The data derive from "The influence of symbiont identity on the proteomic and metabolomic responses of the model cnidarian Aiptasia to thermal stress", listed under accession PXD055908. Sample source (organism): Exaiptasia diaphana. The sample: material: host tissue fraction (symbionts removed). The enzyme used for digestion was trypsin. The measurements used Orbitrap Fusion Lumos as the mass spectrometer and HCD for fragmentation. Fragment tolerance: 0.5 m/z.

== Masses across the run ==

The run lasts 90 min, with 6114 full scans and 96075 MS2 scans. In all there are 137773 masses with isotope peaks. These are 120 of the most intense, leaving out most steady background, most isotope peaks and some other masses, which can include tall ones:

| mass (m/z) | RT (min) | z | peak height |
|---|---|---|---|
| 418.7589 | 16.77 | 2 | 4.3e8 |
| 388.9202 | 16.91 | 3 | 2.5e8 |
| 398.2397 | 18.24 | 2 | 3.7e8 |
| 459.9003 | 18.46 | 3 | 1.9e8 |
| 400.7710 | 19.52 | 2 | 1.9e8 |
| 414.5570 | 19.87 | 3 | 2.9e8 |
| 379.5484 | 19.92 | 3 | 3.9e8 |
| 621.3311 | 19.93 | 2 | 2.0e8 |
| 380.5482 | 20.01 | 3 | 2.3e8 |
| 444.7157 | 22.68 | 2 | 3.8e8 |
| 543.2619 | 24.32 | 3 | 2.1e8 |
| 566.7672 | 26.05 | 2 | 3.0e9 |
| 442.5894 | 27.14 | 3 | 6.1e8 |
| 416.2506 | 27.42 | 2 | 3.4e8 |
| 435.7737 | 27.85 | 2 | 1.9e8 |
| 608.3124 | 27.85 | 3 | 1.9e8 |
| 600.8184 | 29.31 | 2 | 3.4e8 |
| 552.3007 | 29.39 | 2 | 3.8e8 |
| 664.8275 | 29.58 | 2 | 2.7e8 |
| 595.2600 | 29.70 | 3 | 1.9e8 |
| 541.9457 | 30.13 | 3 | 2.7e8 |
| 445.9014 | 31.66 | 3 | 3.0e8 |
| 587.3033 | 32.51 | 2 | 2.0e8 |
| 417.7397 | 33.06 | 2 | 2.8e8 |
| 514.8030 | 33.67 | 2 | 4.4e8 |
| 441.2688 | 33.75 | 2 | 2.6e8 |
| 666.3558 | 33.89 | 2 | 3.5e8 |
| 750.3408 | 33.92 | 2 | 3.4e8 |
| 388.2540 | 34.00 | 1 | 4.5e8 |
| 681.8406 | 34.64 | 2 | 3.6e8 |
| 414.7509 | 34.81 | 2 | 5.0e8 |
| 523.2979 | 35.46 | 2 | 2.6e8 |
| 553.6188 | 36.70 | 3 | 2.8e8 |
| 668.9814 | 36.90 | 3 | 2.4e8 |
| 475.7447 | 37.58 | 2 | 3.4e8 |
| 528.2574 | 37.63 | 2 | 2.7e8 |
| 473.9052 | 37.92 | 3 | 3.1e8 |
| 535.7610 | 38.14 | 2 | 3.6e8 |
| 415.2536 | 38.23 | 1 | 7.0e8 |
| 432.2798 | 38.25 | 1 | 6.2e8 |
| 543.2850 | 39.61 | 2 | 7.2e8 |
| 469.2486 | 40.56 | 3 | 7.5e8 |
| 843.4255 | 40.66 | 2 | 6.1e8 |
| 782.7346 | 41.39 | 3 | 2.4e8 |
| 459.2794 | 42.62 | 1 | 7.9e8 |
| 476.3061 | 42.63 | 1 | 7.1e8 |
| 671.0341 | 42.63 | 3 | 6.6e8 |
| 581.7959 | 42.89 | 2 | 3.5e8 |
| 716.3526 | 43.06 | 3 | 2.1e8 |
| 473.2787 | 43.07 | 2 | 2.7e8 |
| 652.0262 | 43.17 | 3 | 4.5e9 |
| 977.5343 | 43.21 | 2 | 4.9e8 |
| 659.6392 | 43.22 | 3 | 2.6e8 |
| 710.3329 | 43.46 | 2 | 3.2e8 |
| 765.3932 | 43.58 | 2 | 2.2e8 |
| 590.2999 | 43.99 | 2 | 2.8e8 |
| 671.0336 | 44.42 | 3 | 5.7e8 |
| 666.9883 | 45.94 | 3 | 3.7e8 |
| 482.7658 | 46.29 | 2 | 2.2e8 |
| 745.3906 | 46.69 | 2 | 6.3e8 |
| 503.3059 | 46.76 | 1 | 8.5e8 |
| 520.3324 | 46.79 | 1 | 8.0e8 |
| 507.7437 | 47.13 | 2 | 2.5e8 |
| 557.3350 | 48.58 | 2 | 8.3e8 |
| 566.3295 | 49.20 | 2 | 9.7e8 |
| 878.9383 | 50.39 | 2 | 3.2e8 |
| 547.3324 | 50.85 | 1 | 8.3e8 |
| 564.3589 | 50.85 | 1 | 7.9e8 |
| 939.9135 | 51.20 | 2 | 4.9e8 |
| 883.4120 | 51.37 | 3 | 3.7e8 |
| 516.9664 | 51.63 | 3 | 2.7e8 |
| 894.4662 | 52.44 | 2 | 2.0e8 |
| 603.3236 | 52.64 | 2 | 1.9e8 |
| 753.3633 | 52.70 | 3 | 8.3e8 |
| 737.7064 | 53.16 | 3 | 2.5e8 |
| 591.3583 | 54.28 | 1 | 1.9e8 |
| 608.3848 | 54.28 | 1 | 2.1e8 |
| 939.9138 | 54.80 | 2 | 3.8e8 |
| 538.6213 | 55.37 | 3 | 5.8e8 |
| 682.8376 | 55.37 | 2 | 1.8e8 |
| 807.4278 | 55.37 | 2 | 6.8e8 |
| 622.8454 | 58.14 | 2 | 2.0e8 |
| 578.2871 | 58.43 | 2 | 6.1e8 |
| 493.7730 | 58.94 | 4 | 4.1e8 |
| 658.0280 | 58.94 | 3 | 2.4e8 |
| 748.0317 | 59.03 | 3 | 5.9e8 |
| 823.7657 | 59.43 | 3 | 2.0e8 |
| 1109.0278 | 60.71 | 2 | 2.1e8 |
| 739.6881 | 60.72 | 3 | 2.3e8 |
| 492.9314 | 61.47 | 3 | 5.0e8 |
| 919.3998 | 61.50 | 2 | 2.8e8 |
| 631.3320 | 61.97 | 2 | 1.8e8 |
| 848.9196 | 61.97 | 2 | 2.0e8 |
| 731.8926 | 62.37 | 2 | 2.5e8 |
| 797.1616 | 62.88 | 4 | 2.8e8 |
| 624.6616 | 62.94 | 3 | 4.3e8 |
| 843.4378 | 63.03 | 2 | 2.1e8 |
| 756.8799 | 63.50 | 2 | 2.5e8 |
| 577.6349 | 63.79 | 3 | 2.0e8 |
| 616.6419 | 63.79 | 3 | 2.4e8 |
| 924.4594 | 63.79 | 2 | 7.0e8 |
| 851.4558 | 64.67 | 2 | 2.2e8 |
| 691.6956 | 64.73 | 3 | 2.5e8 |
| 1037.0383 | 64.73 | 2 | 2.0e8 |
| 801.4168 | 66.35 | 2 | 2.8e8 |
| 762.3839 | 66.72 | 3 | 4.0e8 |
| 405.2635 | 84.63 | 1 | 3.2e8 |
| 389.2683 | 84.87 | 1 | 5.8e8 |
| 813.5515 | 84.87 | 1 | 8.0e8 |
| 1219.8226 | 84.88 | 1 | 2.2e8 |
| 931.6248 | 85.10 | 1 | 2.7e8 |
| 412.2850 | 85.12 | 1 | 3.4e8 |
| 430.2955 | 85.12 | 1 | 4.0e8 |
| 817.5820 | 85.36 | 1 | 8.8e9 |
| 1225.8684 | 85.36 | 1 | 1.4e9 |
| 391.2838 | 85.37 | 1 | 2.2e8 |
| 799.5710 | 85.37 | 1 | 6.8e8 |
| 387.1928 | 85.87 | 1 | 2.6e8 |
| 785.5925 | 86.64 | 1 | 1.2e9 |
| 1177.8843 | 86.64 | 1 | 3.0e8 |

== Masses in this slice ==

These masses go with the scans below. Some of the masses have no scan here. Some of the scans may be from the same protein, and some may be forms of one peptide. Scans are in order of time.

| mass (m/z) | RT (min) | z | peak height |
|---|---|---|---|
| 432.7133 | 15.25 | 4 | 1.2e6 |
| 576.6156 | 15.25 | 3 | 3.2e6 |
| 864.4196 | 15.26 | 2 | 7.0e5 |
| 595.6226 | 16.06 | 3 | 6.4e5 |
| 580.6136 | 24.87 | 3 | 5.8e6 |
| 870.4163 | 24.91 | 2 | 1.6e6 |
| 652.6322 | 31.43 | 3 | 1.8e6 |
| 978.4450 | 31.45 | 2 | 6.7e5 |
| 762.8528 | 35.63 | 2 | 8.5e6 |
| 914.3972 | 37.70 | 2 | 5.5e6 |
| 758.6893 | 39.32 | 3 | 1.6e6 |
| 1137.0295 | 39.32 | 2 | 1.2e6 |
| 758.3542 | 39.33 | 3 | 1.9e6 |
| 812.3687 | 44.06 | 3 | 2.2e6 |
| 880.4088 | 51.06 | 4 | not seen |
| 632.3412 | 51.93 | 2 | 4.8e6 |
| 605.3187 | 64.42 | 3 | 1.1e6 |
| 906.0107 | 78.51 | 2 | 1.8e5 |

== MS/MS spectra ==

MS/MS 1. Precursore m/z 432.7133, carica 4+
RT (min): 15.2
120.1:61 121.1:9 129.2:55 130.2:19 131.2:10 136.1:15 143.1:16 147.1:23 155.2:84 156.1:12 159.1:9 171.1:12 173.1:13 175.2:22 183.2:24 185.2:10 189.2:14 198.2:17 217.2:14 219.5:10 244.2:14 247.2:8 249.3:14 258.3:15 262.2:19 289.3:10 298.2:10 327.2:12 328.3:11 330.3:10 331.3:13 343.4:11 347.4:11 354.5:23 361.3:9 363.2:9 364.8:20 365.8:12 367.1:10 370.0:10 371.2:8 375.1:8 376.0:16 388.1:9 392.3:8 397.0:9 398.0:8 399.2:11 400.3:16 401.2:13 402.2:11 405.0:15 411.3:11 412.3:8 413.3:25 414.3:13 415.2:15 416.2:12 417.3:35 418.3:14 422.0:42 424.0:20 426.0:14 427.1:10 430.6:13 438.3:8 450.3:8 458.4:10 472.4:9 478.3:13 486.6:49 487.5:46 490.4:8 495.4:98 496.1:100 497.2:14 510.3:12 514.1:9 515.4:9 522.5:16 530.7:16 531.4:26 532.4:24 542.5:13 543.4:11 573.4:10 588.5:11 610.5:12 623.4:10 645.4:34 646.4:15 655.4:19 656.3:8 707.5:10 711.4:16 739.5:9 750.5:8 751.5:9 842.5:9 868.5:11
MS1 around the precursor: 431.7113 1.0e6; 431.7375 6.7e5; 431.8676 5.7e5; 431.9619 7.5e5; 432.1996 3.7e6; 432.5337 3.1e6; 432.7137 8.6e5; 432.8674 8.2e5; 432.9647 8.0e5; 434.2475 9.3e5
Peptide matches:
  VKDSLTSEEEGDYKK: high
Source protein: Mesencephalic astrocyte-derived neurotrophic factor homolog (A0A913X2Y7)
Fragment annotation: 129.2 = y(1)-H2O, 136.1 = immonium Y, 147.1 = y(1), 438.3 = y(3), 495.4 = b(9)^2, 588.5 = b(11)^2, 610.5 = y(5), 739.5 = y(6), 868.5 = y(7)

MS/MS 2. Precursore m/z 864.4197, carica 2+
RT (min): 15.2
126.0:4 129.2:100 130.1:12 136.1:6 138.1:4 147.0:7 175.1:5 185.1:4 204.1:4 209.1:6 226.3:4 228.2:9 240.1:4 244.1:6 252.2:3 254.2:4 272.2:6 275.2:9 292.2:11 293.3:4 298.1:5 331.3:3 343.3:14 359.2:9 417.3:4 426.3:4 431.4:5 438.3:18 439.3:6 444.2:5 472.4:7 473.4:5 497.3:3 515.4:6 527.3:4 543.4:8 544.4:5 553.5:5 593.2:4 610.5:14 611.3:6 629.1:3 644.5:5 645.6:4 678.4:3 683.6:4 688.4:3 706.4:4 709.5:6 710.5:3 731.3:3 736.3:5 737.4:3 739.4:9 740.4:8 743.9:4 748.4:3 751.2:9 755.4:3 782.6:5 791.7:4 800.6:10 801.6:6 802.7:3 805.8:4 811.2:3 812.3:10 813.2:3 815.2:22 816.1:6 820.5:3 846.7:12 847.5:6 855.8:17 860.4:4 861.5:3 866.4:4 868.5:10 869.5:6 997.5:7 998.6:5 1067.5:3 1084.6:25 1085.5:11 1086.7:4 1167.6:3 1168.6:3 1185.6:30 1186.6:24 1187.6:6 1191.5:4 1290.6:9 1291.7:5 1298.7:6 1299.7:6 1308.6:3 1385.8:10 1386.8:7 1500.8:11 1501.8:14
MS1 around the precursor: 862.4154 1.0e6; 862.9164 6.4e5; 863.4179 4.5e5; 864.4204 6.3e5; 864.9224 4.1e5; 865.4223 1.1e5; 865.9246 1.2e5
The same neutral mass as scan 1, at another charge and at about the same time. Recurring here: that scan's y(3), y(5), y(6) and y(7).
Peptide matches:
  VKDSLTSEEEGDYKK: high
Source protein: Mesencephalic astrocyte-derived neurotrophic factor homolog (A0A913X2Y7)
Fragment annotation: 129.2 = y(1)-H2O, 136.1 = immonium Y, 228.2 = b(2), 275.2 = y(2), 343.3 = b(3), 438.3 = y(3), 439.3 = y(3)+i, 515.4 = a(5), 543.4 = b(5), 610.5 = y(5), 611.3 = y(5)+i, 644.5 = b(6), 739.4 = y(6), 751.2 = y(13)^2, 815.2 = y(14)^2, 868.5 = y(7), 869.5 = y(7)+i, 997.5 = y(8), 998.6 = y(8)+i, 1084.6 = y(9), 1085.5 = y(9)+i, 1167.6 = y(10)-H2O, 1168.6 = y(10)-NH3, 1185.6 = y(10), 1186.6 = y(10)+i, 1290.6 = b(12), 1291.7 = b(12)+i, 1298.7 = y(11), 1299.7 = y(11)+i, 1385.8 = y(12), 1386.8 = y(12)+i, 1500.8 = y(13)

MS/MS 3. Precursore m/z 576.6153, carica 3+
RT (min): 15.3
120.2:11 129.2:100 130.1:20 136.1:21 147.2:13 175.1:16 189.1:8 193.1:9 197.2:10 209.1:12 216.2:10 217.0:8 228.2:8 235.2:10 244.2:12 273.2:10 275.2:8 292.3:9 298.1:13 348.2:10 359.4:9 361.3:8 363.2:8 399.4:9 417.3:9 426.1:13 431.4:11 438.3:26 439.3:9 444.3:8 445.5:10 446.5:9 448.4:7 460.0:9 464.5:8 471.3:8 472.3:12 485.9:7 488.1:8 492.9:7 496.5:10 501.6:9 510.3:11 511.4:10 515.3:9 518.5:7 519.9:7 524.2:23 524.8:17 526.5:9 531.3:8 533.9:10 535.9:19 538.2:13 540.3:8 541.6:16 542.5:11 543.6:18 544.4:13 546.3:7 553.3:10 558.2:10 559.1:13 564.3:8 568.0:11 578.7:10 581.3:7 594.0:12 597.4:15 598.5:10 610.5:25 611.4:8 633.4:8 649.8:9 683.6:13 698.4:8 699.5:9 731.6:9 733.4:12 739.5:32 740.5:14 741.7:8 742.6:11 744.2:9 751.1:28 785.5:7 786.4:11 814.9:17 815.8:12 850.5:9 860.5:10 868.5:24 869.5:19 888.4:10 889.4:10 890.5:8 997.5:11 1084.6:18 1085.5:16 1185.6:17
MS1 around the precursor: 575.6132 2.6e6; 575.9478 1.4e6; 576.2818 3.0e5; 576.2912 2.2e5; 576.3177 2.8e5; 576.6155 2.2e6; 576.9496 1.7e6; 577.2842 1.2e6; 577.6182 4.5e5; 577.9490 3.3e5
The same neutral mass as scan 1, at another charge and at about the same time. The peaks in common include that scan's y(1), y(3), y(5), y(6) and y(7).
Peptide matches:
  VKDSLTSEEEGDYKK: high
Source protein: Mesencephalic astrocyte-derived neurotrophic factor homolog (A0A913X2Y7)
Fragment annotation: 129.2 = y(1)-H2O, 136.1 = immonium Y, 147.2 = y(1), 228.2 = b(2), 275.2 = y(2), 438.3 = y(3), 439.3 = y(3)+i, 553.3 = y(4), 610.5 = y(5), 611.4 = y(5)+i, 649.8 = y(11)^2, 739.5 = y(6), 740.5 = y(6)+i, 751.1 = y(13)^2, 814.9 = y(14)^2, 860.5 = b(8), 868.5 = y(7), 997.5 = y(8), 1084.6 = y(9), 1185.6 = y(10)

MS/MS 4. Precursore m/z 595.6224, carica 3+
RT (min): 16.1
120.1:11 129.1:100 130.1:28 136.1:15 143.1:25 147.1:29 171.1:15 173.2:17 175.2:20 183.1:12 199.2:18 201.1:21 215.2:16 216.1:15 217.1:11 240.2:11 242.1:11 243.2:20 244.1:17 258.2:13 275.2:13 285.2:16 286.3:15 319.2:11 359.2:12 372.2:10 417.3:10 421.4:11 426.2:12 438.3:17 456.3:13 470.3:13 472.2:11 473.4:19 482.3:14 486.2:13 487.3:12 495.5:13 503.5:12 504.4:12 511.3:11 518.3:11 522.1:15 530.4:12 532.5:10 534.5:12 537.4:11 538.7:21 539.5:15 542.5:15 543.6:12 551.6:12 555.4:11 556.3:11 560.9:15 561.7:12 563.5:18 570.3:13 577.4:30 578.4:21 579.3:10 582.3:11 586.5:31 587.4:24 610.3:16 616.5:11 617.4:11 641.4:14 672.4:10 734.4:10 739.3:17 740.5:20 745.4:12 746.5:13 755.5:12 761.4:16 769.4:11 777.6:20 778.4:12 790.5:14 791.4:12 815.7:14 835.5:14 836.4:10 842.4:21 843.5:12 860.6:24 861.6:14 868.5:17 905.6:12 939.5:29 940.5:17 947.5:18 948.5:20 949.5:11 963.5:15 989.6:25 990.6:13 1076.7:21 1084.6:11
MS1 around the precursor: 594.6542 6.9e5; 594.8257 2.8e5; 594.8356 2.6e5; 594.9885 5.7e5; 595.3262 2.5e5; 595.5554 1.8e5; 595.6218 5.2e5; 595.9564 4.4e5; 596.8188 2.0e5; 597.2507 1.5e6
Against scan 2, the neutral mass is about 57.02 Da heavier. The peaks in common include scan 2's y(2), y(3), y(5), y(6), y(7) and y(9). Shifted by that mass: scan 2's b(2) to 285.2.
Peptide matches:
  [+57.0215]-VKDSLTSEEEGDYKK: medium
Source protein: Mesencephalic astrocyte-derived neurotrophic factor homolog (A0A913X2Y7), if the peptide is right
Fragment annotation: 129.1 = a(1) or y(1)-H2O, 136.1 = immonium Y, 147.1 = y(1), 275.2 = y(2), 285.2 = b(2), 372.2 = a(3), 438.3 = y(3), 582.3 = b(5)-H2O, 610.3 = y(5), 739.3 = y(6), 868.5 = y(7), 1084.6 = y(9)

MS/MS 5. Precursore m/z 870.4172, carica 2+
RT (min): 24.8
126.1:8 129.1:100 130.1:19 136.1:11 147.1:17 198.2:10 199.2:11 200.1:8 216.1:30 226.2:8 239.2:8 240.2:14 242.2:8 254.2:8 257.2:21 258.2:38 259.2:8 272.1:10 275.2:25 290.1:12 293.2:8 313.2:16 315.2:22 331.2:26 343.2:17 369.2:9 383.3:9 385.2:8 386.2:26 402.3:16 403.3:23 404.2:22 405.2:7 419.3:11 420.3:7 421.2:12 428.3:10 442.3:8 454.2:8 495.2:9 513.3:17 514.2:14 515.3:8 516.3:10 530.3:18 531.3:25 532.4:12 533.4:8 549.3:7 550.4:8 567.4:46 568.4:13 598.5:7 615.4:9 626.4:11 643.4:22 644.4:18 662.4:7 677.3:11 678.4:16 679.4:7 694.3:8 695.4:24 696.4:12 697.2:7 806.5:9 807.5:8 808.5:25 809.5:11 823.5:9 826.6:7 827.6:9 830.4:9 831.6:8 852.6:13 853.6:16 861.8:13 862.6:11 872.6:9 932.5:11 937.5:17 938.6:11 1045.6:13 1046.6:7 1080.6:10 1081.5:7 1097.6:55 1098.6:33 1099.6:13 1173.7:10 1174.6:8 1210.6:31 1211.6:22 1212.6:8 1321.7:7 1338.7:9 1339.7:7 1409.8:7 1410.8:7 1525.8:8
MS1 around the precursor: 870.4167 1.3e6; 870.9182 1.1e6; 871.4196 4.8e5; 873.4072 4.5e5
Peptide matches:
  SKDAQIC[+57.0215]ELQYEQK: high
Source protein: Mesencephalic astrocyte-derived neurotrophic factor homolog (A0A913X2Y7)
Fragment annotation: 129.1 = y(1)-H2O, 136.1 = immonium Y, 147.1 = y(1), 198.2 = b(2)-H2O, 199.2 = b(2)-NH3, 216.1 = b(2), 257.2 = y(2)-H2O, 258.2 = y(2)-NH3, 275.2 = y(2), 313.2 = b(3)-H2O, 331.2 = b(3), 385.2 = b(4)-NH3, 386.2 = y(3)-H2O, 402.3 = b(4), 404.2 = y(3), 405.2 = y(3)+i, 513.3 = b(5)-NH3, 530.3 = b(5), 550.4 = y(4)-NH3, 567.4 = y(4), 568.4 = y(4)+i, 615.4 = a(6), 626.4 = b(6)-NH3, 643.4 = b(6), 677.3 = y(5)-H2O, 678.4 = y(5)-NH3, 679.4 = y(5)-NH3+i, 695.4 = y(5), 696.4 = y(5)+i, 808.5 = y(6), 809.5 = y(6)+i, 932.5 = b(8), 937.5 = y(7), 938.6 = y(7)+i, 1045.6 = b(9), 1046.6 = b(9)+i, 1080.6 = y(8)-NH3, 1081.5 = y(8)-NH3+i, 1097.6 = y(8), 1098.6 = y(8)+i, 1173.7 = b(10), 1174.6 = b(10)+i, 1210.6 = y(9), 1211.6 = y(9)+i, 1321.7 = y(10)-NH3, 1338.7 = y(10), 1339.7 = y(10)+i, 1409.8 = y(11), 1410.8 = y(11)+i

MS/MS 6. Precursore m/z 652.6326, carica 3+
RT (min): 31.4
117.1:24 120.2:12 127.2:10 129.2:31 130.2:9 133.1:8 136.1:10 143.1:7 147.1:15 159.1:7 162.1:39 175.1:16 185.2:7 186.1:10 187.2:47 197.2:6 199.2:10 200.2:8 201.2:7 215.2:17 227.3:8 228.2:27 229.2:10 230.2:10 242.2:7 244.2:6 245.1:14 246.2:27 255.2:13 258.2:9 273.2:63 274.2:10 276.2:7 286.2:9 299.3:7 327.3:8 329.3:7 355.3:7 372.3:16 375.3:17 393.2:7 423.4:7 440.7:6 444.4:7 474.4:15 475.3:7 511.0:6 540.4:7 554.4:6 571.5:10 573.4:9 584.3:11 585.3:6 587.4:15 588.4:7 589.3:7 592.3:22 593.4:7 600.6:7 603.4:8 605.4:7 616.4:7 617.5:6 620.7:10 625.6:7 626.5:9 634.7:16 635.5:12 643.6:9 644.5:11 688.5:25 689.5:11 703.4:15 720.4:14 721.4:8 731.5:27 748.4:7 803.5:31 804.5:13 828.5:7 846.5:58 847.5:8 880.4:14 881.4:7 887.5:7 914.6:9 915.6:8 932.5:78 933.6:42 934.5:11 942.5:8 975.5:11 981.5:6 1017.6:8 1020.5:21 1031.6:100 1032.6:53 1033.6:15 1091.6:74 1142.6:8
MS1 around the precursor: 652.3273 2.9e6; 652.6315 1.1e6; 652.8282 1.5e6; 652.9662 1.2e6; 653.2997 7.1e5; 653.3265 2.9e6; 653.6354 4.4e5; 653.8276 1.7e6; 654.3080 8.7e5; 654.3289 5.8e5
Peptide matches:
  KILNDFDETC[+57.0215]QGC[+57.0215]VEK: high
Source protein: Mesencephalic astrocyte-derived neurotrophic factor homolog (A0A913X2Y7)
Fragment annotation: 120.2 = immonium F, 129.2 = y(1)-H2O, 147.1 = y(1), 242.2 = b(2), 258.2 = y(2)-H2O, 276.2 = y(2), 327.3 = a(3), 355.3 = b(3), 375.3 = y(3), 584.3 = b(5), 592.3 = y(5), 593.4 = y(5)+i, 703.4 = y(6)-NH3 or a(6), 720.4 = y(6), 721.4 = y(6)+i, 731.5 = b(6), 828.5 = b(7)-H2O, 846.5 = b(7), 847.5 = b(7)+i, 880.4 = y(7), 881.4 = y(7)+i, 914.6 = y(15)^2, 975.5 = b(8), 981.5 = y(8)

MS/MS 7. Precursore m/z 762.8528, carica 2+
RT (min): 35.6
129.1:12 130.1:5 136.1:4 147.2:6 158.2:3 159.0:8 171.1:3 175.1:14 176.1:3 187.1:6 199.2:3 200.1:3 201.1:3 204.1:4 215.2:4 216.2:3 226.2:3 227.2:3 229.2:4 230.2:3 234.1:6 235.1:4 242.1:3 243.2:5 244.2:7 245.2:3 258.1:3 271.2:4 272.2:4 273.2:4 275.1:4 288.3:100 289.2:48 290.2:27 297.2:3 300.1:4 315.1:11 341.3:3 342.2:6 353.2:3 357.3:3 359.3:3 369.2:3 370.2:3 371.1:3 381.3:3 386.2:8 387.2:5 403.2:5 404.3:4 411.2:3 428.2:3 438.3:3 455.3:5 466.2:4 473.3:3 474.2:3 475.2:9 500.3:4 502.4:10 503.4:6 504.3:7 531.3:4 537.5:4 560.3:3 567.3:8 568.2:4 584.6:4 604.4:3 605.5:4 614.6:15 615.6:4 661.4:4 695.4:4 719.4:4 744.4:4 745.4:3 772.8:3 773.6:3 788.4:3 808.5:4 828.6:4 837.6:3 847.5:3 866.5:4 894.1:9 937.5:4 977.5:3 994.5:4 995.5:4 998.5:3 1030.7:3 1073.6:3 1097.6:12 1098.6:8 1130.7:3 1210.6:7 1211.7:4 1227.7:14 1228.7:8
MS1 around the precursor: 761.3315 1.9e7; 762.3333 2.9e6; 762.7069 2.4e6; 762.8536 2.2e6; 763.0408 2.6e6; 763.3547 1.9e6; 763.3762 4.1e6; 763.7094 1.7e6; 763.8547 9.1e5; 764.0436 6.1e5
Against scan 5, this peptide measures about 215.13 Da lighter. The peaks in common include scan 5's y(2), y(3), y(4), y(5), y(6), y(7), y(8) and y(9). Moved by the same mass: that scan's b(4) to 187.1 (b(2) here), b(5) to 315.1 (b(3) here), b(6) to 428.2 (b(4) here).
Peptide matches:
  DAQIC[+57.0215]ELQYEQK: fairly high
Source protein: Mesencephalic astrocyte-derived neurotrophic factor homolog (A0A913X2Y7)
Fragment annotation: 129.1 = y(1)-H2O, 136.1 = immonium Y, 147.2 = y(1), 159.0 = a(2), 187.1 = b(2), 275.1 = y(2), 297.2 = b(3)-H2O, 315.1 = b(3), 404.3 = y(3), 411.2 = b(4)-NH3, 428.2 = b(4), 560.3 = a(5), 567.3 = y(4), 568.2 = y(4)+i, 695.4 = y(5), 808.5 = y(6), 937.5 = y(7), 1097.6 = y(8), 1098.6 = y(8)+i, 1210.6 = y(9), 1211.7 = y(9)+i

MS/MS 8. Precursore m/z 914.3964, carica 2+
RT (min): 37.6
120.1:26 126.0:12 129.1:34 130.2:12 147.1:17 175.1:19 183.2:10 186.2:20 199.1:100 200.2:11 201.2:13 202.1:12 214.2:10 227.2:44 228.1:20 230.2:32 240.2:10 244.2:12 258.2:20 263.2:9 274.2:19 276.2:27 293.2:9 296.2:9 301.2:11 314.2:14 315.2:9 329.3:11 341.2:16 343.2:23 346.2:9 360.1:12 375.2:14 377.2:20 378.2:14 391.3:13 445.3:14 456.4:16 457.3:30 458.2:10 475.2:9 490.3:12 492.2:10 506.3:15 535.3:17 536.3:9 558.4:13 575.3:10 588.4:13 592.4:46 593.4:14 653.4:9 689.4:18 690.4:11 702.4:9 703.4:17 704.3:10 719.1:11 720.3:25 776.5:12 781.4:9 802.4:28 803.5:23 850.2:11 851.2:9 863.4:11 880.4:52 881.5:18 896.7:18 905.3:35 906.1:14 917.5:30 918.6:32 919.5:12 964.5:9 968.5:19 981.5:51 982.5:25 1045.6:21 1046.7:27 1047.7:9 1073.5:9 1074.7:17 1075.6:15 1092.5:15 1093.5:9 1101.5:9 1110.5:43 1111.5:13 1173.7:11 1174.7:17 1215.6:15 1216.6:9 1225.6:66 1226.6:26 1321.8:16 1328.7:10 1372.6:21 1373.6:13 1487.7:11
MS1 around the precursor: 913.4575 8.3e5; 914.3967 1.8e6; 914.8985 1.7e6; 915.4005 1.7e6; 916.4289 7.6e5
Relative to scan 6, this peptide measures about 128.10 Da lighter. Recurring here: that scan's y(1), y(2), y(3), y(5), y(6), y(7) and y(8). Moved by the same mass: scan 6's b(3) to 227.2 (b(2) here), b(5) to 456.4 (b(4) here).
Peptide matches:
  ILNDFDETC[+57.0215]QGC[+57.0215]VEK: high
Source protein: Mesencephalic astrocyte-derived neurotrophic factor homolog (A0A913X2Y7)
Fragment annotation: 120.1 = immonium F, 129.1 = y(1)-H2O, 147.1 = y(1), 199.1 = a(2), 227.2 = b(2), 258.2 = y(2)-H2O, 276.2 = y(2), 341.2 = b(3), 375.2 = y(3), 456.4 = b(4), 535.3 = y(4), 575.3 = y(5)-NH3 or a(5), 592.4 = y(5), 593.4 = y(5)+i, 720.3 = y(6), 863.4 = y(7)-NH3, 880.4 = y(7), 881.5 = y(7)+i, 905.3 = p-H2O^2, 964.5 = y(8)-NH3, 981.5 = y(8), 982.5 = y(8)+i, 1092.5 = y(9)-H2O, 1110.5 = y(9), 1111.5 = y(9)+i, 1225.6 = y(10), 1226.6 = y(10)+i, 1372.6 = y(11), 1373.6 = y(11)+i, 1487.7 = y(12)

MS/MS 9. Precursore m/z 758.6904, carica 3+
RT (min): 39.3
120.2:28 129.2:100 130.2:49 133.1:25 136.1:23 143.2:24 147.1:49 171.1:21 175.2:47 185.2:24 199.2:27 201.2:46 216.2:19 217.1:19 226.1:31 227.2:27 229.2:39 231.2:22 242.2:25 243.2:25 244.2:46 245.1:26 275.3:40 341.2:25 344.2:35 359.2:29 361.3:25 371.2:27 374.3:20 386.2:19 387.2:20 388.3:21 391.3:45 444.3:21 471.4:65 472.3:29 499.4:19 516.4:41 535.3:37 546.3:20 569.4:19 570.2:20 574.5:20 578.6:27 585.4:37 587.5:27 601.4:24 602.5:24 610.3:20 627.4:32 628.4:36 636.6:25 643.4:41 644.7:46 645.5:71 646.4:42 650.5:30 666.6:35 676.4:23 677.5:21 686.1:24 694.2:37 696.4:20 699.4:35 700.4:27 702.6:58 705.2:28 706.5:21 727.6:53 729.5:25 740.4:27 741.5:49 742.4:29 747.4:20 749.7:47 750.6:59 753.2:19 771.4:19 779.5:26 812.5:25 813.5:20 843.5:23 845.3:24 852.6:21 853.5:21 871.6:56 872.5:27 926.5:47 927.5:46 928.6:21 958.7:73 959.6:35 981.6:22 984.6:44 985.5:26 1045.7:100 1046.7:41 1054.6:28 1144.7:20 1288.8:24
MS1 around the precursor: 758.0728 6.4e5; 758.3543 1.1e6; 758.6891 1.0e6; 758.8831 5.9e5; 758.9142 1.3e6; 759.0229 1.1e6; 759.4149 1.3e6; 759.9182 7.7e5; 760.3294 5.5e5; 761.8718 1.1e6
Peptide matches:
  TTGPSSDTLEGNEGDLNNPNLK selected as M+1: high
Source protein: Cytochrome b5 heme-binding domain-containing protein (A0A913Y533)
Fragment annotation: 129.2 = y(1)-H2O, 147.1 = y(1), 175.2 = a(2), 185.2 = b(2)-H2O, 242.2 = y(2)-H2O or b(3)-H2O, 374.3 = y(3), 444.3 = b(5), 471.4 = y(4), 585.4 = y(5), 636.6 = b(13)-H2O^2, 645.5 = b(13)^2, 699.4 = y(6), 747.4 = b(8), 812.5 = y(7), 845.3 = b(17)^2, 984.6 = y(9), 985.5 = y(9)+i

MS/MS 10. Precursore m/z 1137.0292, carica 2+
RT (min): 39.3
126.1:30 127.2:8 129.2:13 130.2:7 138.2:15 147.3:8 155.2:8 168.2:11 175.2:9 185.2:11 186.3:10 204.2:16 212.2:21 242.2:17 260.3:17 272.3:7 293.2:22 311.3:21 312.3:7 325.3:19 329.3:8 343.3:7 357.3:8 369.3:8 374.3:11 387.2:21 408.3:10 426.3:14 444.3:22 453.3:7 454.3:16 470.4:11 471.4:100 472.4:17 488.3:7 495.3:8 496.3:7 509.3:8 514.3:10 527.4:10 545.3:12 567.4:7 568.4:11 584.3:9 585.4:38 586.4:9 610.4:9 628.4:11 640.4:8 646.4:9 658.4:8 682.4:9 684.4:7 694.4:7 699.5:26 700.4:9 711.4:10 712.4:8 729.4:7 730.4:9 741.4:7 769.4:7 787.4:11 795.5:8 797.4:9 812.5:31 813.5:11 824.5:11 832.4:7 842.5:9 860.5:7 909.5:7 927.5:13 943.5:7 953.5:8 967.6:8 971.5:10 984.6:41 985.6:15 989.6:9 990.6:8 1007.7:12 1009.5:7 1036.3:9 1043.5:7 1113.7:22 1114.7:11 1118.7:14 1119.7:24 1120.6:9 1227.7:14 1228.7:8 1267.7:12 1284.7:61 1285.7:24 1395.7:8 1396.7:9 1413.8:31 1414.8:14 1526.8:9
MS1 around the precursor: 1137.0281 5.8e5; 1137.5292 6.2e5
Peptide matches:
  TTGPSSDTLEGNEGDLNNPNLK: high
Source protein: Cytochrome b5 heme-binding domain-containing protein (A0A913Y533)
Fragment annotation: 129.2 = y(1)-H2O, 147.3 = y(1), 175.2 = a(2), 185.2 = b(2)-H2O, 242.2 = b(3)-H2O, 260.3 = b(3) or y(2), 329.3 = a(4), 374.3 = y(3), 426.3 = b(5)-H2O, 444.3 = b(5), 453.3 = y(4)-H2O, 471.4 = y(4), 472.4 = y(4)+i, 567.4 = y(5)-H2O, 568.4 = y(5)-NH3, 585.4 = y(5), 586.4 = y(5)+i, 628.4 = b(7)-H2O, 646.4 = b(7), 699.5 = y(6), 700.4 = y(6)+i, 729.4 = b(8)-H2O, 795.5 = y(7)-NH3, 812.5 = y(7), 813.5 = y(7)+i, 832.4 = a(9), 842.5 = b(9)-H2O, 860.5 = b(9), 909.5 = y(8)-H2O, 927.5 = y(8), 967.6 = y(9)-NH3, 971.5 = b(10)-H2O, 984.6 = y(9), 985.6 = y(9)+i, 989.6 = b(10), 1007.7 = y(19)^2, 1036.3 = y(20)^2, 1113.7 = y(10), 1114.7 = y(10)+i, 1227.7 = y(11), 1228.7 = y(11)+i, 1267.7 = y(12)-NH3, 1284.7 = y(12), 1285.7 = y(12)+i, 1395.7 = y(13)-H2O, 1396.7 = y(13)-NH3, 1413.8 = y(13), 1414.8 = y(13)+i, 1526.8 = y(14)

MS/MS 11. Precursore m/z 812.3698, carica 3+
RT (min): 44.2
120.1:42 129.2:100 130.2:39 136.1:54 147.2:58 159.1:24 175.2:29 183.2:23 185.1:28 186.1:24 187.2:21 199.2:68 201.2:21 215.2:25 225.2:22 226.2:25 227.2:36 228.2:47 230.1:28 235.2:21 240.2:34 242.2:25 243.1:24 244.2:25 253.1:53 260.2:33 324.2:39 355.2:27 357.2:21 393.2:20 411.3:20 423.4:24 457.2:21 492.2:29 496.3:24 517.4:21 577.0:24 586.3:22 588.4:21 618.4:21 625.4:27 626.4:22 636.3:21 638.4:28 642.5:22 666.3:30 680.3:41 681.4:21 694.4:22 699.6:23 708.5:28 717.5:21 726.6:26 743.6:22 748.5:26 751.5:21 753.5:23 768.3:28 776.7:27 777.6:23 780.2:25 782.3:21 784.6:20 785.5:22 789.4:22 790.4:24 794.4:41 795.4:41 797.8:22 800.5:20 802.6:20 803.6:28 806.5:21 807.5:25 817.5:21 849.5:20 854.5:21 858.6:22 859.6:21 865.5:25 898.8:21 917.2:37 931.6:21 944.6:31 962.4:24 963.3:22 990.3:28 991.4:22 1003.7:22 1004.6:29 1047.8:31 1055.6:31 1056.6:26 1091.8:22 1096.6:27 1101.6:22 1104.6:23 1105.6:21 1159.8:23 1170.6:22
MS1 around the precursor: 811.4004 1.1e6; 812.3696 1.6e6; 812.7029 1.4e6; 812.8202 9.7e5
Peptide matches:
  ILNDFDETC[+57.0215]QGC[+57.0215]VEKSDYIK selected as M+1: high
Source protein: Mesencephalic astrocyte-derived neurotrophic factor homolog (A0A913X2Y7)
Fragment annotation: 120.1 = immonium F, 129.2 = y(1)-H2O, 136.1 = immonium Y, 147.2 = y(1), 199.2 = a(2), 227.2 = b(2), 242.2 = y(2)-H2O, 260.2 = y(2), 324.2 = b(3)-NH3, 423.4 = y(3), 586.3 = b(5)-NH3, 625.4 = y(5), 753.5 = y(6), 794.4 = y(13)^2, 865.5 = y(7)-NH3, 990.3 = y(16)^2, 1047.8 = y(17)^2, 1104.6 = y(18)^2

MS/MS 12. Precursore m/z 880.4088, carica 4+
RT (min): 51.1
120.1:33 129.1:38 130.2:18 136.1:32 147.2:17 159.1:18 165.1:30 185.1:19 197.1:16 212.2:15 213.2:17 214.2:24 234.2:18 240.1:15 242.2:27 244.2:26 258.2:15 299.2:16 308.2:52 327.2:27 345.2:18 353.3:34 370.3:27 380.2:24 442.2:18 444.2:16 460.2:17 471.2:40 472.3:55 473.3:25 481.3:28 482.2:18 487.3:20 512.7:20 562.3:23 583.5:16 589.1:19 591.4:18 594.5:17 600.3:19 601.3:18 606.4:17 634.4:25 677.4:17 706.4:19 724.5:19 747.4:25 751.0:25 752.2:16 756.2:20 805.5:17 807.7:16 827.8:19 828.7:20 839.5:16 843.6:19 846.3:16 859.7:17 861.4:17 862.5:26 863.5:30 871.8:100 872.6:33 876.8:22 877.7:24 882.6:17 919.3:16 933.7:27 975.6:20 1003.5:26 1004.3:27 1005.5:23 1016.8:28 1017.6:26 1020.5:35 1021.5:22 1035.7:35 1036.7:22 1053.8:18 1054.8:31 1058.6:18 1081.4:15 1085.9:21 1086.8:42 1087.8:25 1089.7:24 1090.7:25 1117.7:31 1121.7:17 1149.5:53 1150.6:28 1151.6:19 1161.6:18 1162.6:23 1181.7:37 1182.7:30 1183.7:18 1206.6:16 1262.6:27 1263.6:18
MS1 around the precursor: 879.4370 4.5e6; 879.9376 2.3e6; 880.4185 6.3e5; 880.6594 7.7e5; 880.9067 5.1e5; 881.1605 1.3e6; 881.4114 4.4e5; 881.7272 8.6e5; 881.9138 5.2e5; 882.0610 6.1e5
Peptide matches:
  FC[+57.0215]YYIGGTEDAATGM[+15.9949]LNEVTKPM[+15.9949]SYSKPVEK: high
Source protein: Mesencephalic astrocyte-derived neurotrophic factor homolog (A0A913X2Y7)
Fragment annotation: 120.1 = immonium F, 129.1 = y(1)-H2O, 136.1 = immonium Y, 147.2 = y(1), 258.2 = y(2)-H2O, 308.2 = b(2), 471.2 = b(3), 472.3 = y(4), 600.3 = y(5), 634.4 = b(4), 747.4 = b(5), 861.4 = b(7), 933.7 = y(16)^2, 1035.7 = y(18)^2, 1054.8 = b(19)^2, 1121.7 = y(20)^2, 1181.7 = y(10), 1182.7 = y(10)+i, 1206.6 = b(10)

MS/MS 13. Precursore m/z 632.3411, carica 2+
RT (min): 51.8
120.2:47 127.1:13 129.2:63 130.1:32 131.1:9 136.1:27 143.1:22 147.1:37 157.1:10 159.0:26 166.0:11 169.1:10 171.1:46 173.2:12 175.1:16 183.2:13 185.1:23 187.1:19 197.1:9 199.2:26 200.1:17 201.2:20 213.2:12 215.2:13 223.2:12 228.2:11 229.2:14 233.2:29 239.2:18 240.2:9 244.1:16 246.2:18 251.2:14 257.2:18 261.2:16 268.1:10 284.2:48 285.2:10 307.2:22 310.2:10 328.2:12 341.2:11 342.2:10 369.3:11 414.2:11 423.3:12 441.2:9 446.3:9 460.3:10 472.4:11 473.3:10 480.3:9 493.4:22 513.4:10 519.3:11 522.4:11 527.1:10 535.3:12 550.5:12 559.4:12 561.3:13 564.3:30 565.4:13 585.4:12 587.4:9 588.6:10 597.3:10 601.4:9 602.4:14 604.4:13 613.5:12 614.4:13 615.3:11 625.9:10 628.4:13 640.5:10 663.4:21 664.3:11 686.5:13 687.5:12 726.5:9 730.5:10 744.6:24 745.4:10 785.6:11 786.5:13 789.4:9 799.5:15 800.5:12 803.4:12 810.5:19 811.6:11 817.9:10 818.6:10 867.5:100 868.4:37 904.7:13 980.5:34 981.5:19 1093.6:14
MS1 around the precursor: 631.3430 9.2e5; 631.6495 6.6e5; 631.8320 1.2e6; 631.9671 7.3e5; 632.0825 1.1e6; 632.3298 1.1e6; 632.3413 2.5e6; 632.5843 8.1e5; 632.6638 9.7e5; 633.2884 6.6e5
Peptide matches:
  VALIGFVAGEC[+57.0215]K: high
Source protein: Uncharacterized protein (A0A913XAF6)
Fragment annotation: 120.2 = immonium F, 129.2 = y(1)-H2O, 143.1 = a(2), 147.1 = y(1), 171.1 = b(2), 284.2 = b(3), 307.2 = y(2), 369.3 = a(4), 493.4 = y(4), 564.3 = y(5), 565.4 = y(5)+i, 601.4 = b(6), 663.4 = y(6), 664.3 = y(6)+i, 810.5 = y(7), 811.6 = y(7)+i, 867.5 = y(8), 868.4 = y(8)+i, 980.5 = y(9), 981.5 = y(9)+i, 1093.6 = y(10)

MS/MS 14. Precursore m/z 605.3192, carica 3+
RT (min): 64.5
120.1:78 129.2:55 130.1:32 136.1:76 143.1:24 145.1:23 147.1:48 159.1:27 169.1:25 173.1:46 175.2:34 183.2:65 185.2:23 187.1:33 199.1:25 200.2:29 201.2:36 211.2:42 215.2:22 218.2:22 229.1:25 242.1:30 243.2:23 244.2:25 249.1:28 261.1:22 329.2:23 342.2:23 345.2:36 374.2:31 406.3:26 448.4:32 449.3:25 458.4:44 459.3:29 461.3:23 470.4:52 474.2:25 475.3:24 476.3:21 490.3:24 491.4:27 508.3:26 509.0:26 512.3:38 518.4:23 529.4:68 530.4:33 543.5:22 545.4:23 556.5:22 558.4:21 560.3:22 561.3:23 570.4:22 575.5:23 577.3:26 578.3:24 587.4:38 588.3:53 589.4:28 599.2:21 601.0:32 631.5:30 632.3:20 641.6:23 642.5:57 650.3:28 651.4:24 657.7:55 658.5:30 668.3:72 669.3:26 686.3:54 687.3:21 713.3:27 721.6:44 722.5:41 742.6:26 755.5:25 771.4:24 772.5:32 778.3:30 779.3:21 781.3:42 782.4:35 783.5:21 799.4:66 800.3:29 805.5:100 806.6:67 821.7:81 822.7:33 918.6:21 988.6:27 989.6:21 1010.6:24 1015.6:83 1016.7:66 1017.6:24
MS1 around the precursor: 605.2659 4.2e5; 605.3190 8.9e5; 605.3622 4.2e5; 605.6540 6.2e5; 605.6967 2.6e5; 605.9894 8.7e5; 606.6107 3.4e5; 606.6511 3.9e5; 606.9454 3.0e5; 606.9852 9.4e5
Peptide matches:
  HDGSDSSIPIYIAILGR: high
Source protein: Cytochrome b5 heme-binding domain-containing protein (A0A913Y533)
Fragment annotation: 136.1 = immonium Y, 175.2 = y(1), 199.1 = b(4)^2, 215.2 = y(2)-NH3, 345.2 = y(3), 458.4 = y(4), 508.3 = y(9)^2, 512.3 = b(5) or y(5)-NH3, 529.4 = y(5), 599.2 = b(6), 642.5 = y(6), 668.3 = b(7)-H2O, 669.3 = b(7)-H2O+i, 686.3 = b(7), 687.3 = b(7)+i, 799.4 = b(8), 800.3 = b(8)+i, 805.5 = y(7), 806.6 = y(7)+i, 918.6 = y(8), 1015.6 = y(9), 1016.7 = y(9)+i

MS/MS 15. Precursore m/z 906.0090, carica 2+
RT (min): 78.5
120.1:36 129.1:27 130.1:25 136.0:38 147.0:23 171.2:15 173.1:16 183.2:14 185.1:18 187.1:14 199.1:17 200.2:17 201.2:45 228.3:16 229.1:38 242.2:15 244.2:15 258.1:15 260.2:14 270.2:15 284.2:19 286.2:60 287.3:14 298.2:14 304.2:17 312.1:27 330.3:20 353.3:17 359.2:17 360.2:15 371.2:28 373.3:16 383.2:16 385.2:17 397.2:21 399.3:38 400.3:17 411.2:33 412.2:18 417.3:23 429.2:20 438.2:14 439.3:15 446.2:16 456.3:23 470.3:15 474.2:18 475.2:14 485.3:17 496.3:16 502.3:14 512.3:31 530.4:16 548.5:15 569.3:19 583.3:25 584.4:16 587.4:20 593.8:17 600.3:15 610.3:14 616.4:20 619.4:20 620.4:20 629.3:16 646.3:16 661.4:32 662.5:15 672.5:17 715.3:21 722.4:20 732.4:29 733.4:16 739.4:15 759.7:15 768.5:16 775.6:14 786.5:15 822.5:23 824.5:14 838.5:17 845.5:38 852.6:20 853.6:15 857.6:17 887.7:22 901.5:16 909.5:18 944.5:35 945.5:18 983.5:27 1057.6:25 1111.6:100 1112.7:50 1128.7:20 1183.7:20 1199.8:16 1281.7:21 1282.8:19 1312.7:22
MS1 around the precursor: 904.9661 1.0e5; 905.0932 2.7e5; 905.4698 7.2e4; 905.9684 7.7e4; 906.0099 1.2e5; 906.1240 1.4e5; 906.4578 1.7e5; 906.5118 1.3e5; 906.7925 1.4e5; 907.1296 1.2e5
Peptide matches:
  ISTDLGLPLDAVNEILK: high
Source protein: Uncharacterized protein (A0A913XAF6)
Fragment annotation: 129.1 = y(1)-H2O, 147.0 = y(1), 173.1 = a(2), 183.2 = b(2)-H2O, 201.2 = b(2), 242.2 = y(2)-H2O, 260.2 = y(2), 284.2 = b(3)-H2O, 373.3 = y(3), 399.3 = b(4)-H2O, 417.3 = b(4), 485.3 = y(4)-NH3, 502.3 = y(4) or a(5), 512.3 = b(5)-H2O, 530.4 = b(5), 569.3 = b(6)-H2O, 587.4 = b(6), 616.4 = y(5), 672.5 = a(7), 715.3 = y(6), 768.5 = y(7)-H2O, 786.5 = y(7), 901.5 = y(8), 1111.6 = y(10), 1112.7 = y(10)+i, 1281.7 = y(12), 1282.8 = y(12)+i

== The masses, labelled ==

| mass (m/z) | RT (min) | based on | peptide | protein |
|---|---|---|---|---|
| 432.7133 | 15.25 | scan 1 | VKDSLTSEEEGDYKK | Mesencephalic astrocyte-derived neurotrophic factor homolog (A0A913X2Y7) |
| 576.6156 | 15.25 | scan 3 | VKDSLTSEEEGDYKK | Mesencephalic astrocyte-derived neurotrophic factor homolog (A0A913X2Y7) |
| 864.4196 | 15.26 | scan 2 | VKDSLTSEEEGDYKK | Mesencephalic astrocyte-derived neurotrophic factor homolog (A0A913X2Y7) |
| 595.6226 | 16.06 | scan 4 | [+57.0215]-VKDSLTSEEEGDYKK (uncertain) | Mesencephalic astrocyte-derived neurotrophic factor homolog (A0A913X2Y7), if the peptide is right |
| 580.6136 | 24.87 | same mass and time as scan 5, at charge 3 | SKDAQIC[+57.0215]ELQYEQK | Mesencephalic astrocyte-derived neurotrophic factor homolog (A0A913X2Y7) |
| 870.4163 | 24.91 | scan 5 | SKDAQIC[+57.0215]ELQYEQK | Mesencephalic astrocyte-derived neurotrophic factor homolog (A0A913X2Y7) |
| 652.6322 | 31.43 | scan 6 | KILNDFDETC[+57.0215]QGC[+57.0215]VEK | Mesencephalic astrocyte-derived neurotrophic factor homolog (A0A913X2Y7) |
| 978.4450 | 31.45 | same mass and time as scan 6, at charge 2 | KILNDFDETC[+57.0215]QGC[+57.0215]VEK | Mesencephalic astrocyte-derived neurotrophic factor homolog (A0A913X2Y7) |
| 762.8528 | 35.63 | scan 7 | DAQIC[+57.0215]ELQYEQK | Mesencephalic astrocyte-derived neurotrophic factor homolog (A0A913X2Y7) |
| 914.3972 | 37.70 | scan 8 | ILNDFDETC[+57.0215]QGC[+57.0215]VEK | Mesencephalic astrocyte-derived neurotrophic factor homolog (A0A913X2Y7) |
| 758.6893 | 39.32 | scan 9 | TTGPSSDTLEGNEGDLNNPNLK selected as M+1 | Cytochrome b5 heme-binding domain-containing protein (A0A913Y533) |
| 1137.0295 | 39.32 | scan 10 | TTGPSSDTLEGNEGDLNNPNLK | Cytochrome b5 heme-binding domain-containing protein (A0A913Y533) |
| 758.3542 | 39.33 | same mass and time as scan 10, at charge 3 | TTGPSSDTLEGNEGDLNNPNLK | Cytochrome b5 heme-binding domain-containing protein (A0A913Y533) |
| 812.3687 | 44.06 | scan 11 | ILNDFDETC[+57.0215]QGC[+57.0215]VEKSDYIK selected as M+1 | Mesencephalic astrocyte-derived neurotrophic factor homolog (A0A913X2Y7) |
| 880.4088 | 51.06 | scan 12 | FC[+57.0215]YYIGGTEDAATGM[+15.9949]LNEVTKPM[+15.9949]SYSKPVEK | Mesencephalic astrocyte-derived neurotrophic factor homolog (A0A913X2Y7) |
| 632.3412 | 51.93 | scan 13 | VALIGFVAGEC[+57.0215]K | Uncharacterized protein (A0A913XAF6) |
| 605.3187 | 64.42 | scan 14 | HDGSDSSIPIYIAILGR | Cytochrome b5 heme-binding domain-containing protein (A0A913Y533) |
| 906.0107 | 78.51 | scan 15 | ISTDLGLPLDAVNEILK | Uncharacterized protein (A0A913XAF6) |

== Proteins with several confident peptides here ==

- Scans 1, 2, 3, 5, 6, 7, 8, 11 and 12: 7 peptides of Mesencephalic astrocyte-derived neurotrophic factor homolog (A0A913X2Y7). These scans cover residues 39-53, 72-102, 109-122 and 140-160 of its 172 residues. Scan 4 may belong here too.
- Scans 9, 10 and 14: 2 peptides of Cytochrome b5 heme-binding domain-containing protein (A0A913Y533). These scans cover residues 97-113 and 273-294 of its 310 residues.
- Scans 13 and 15: 2 peptides of Uncharacterized protein (A0A913XAF6). These scans cover residues 444-455 and 534-550 of its 595 residues.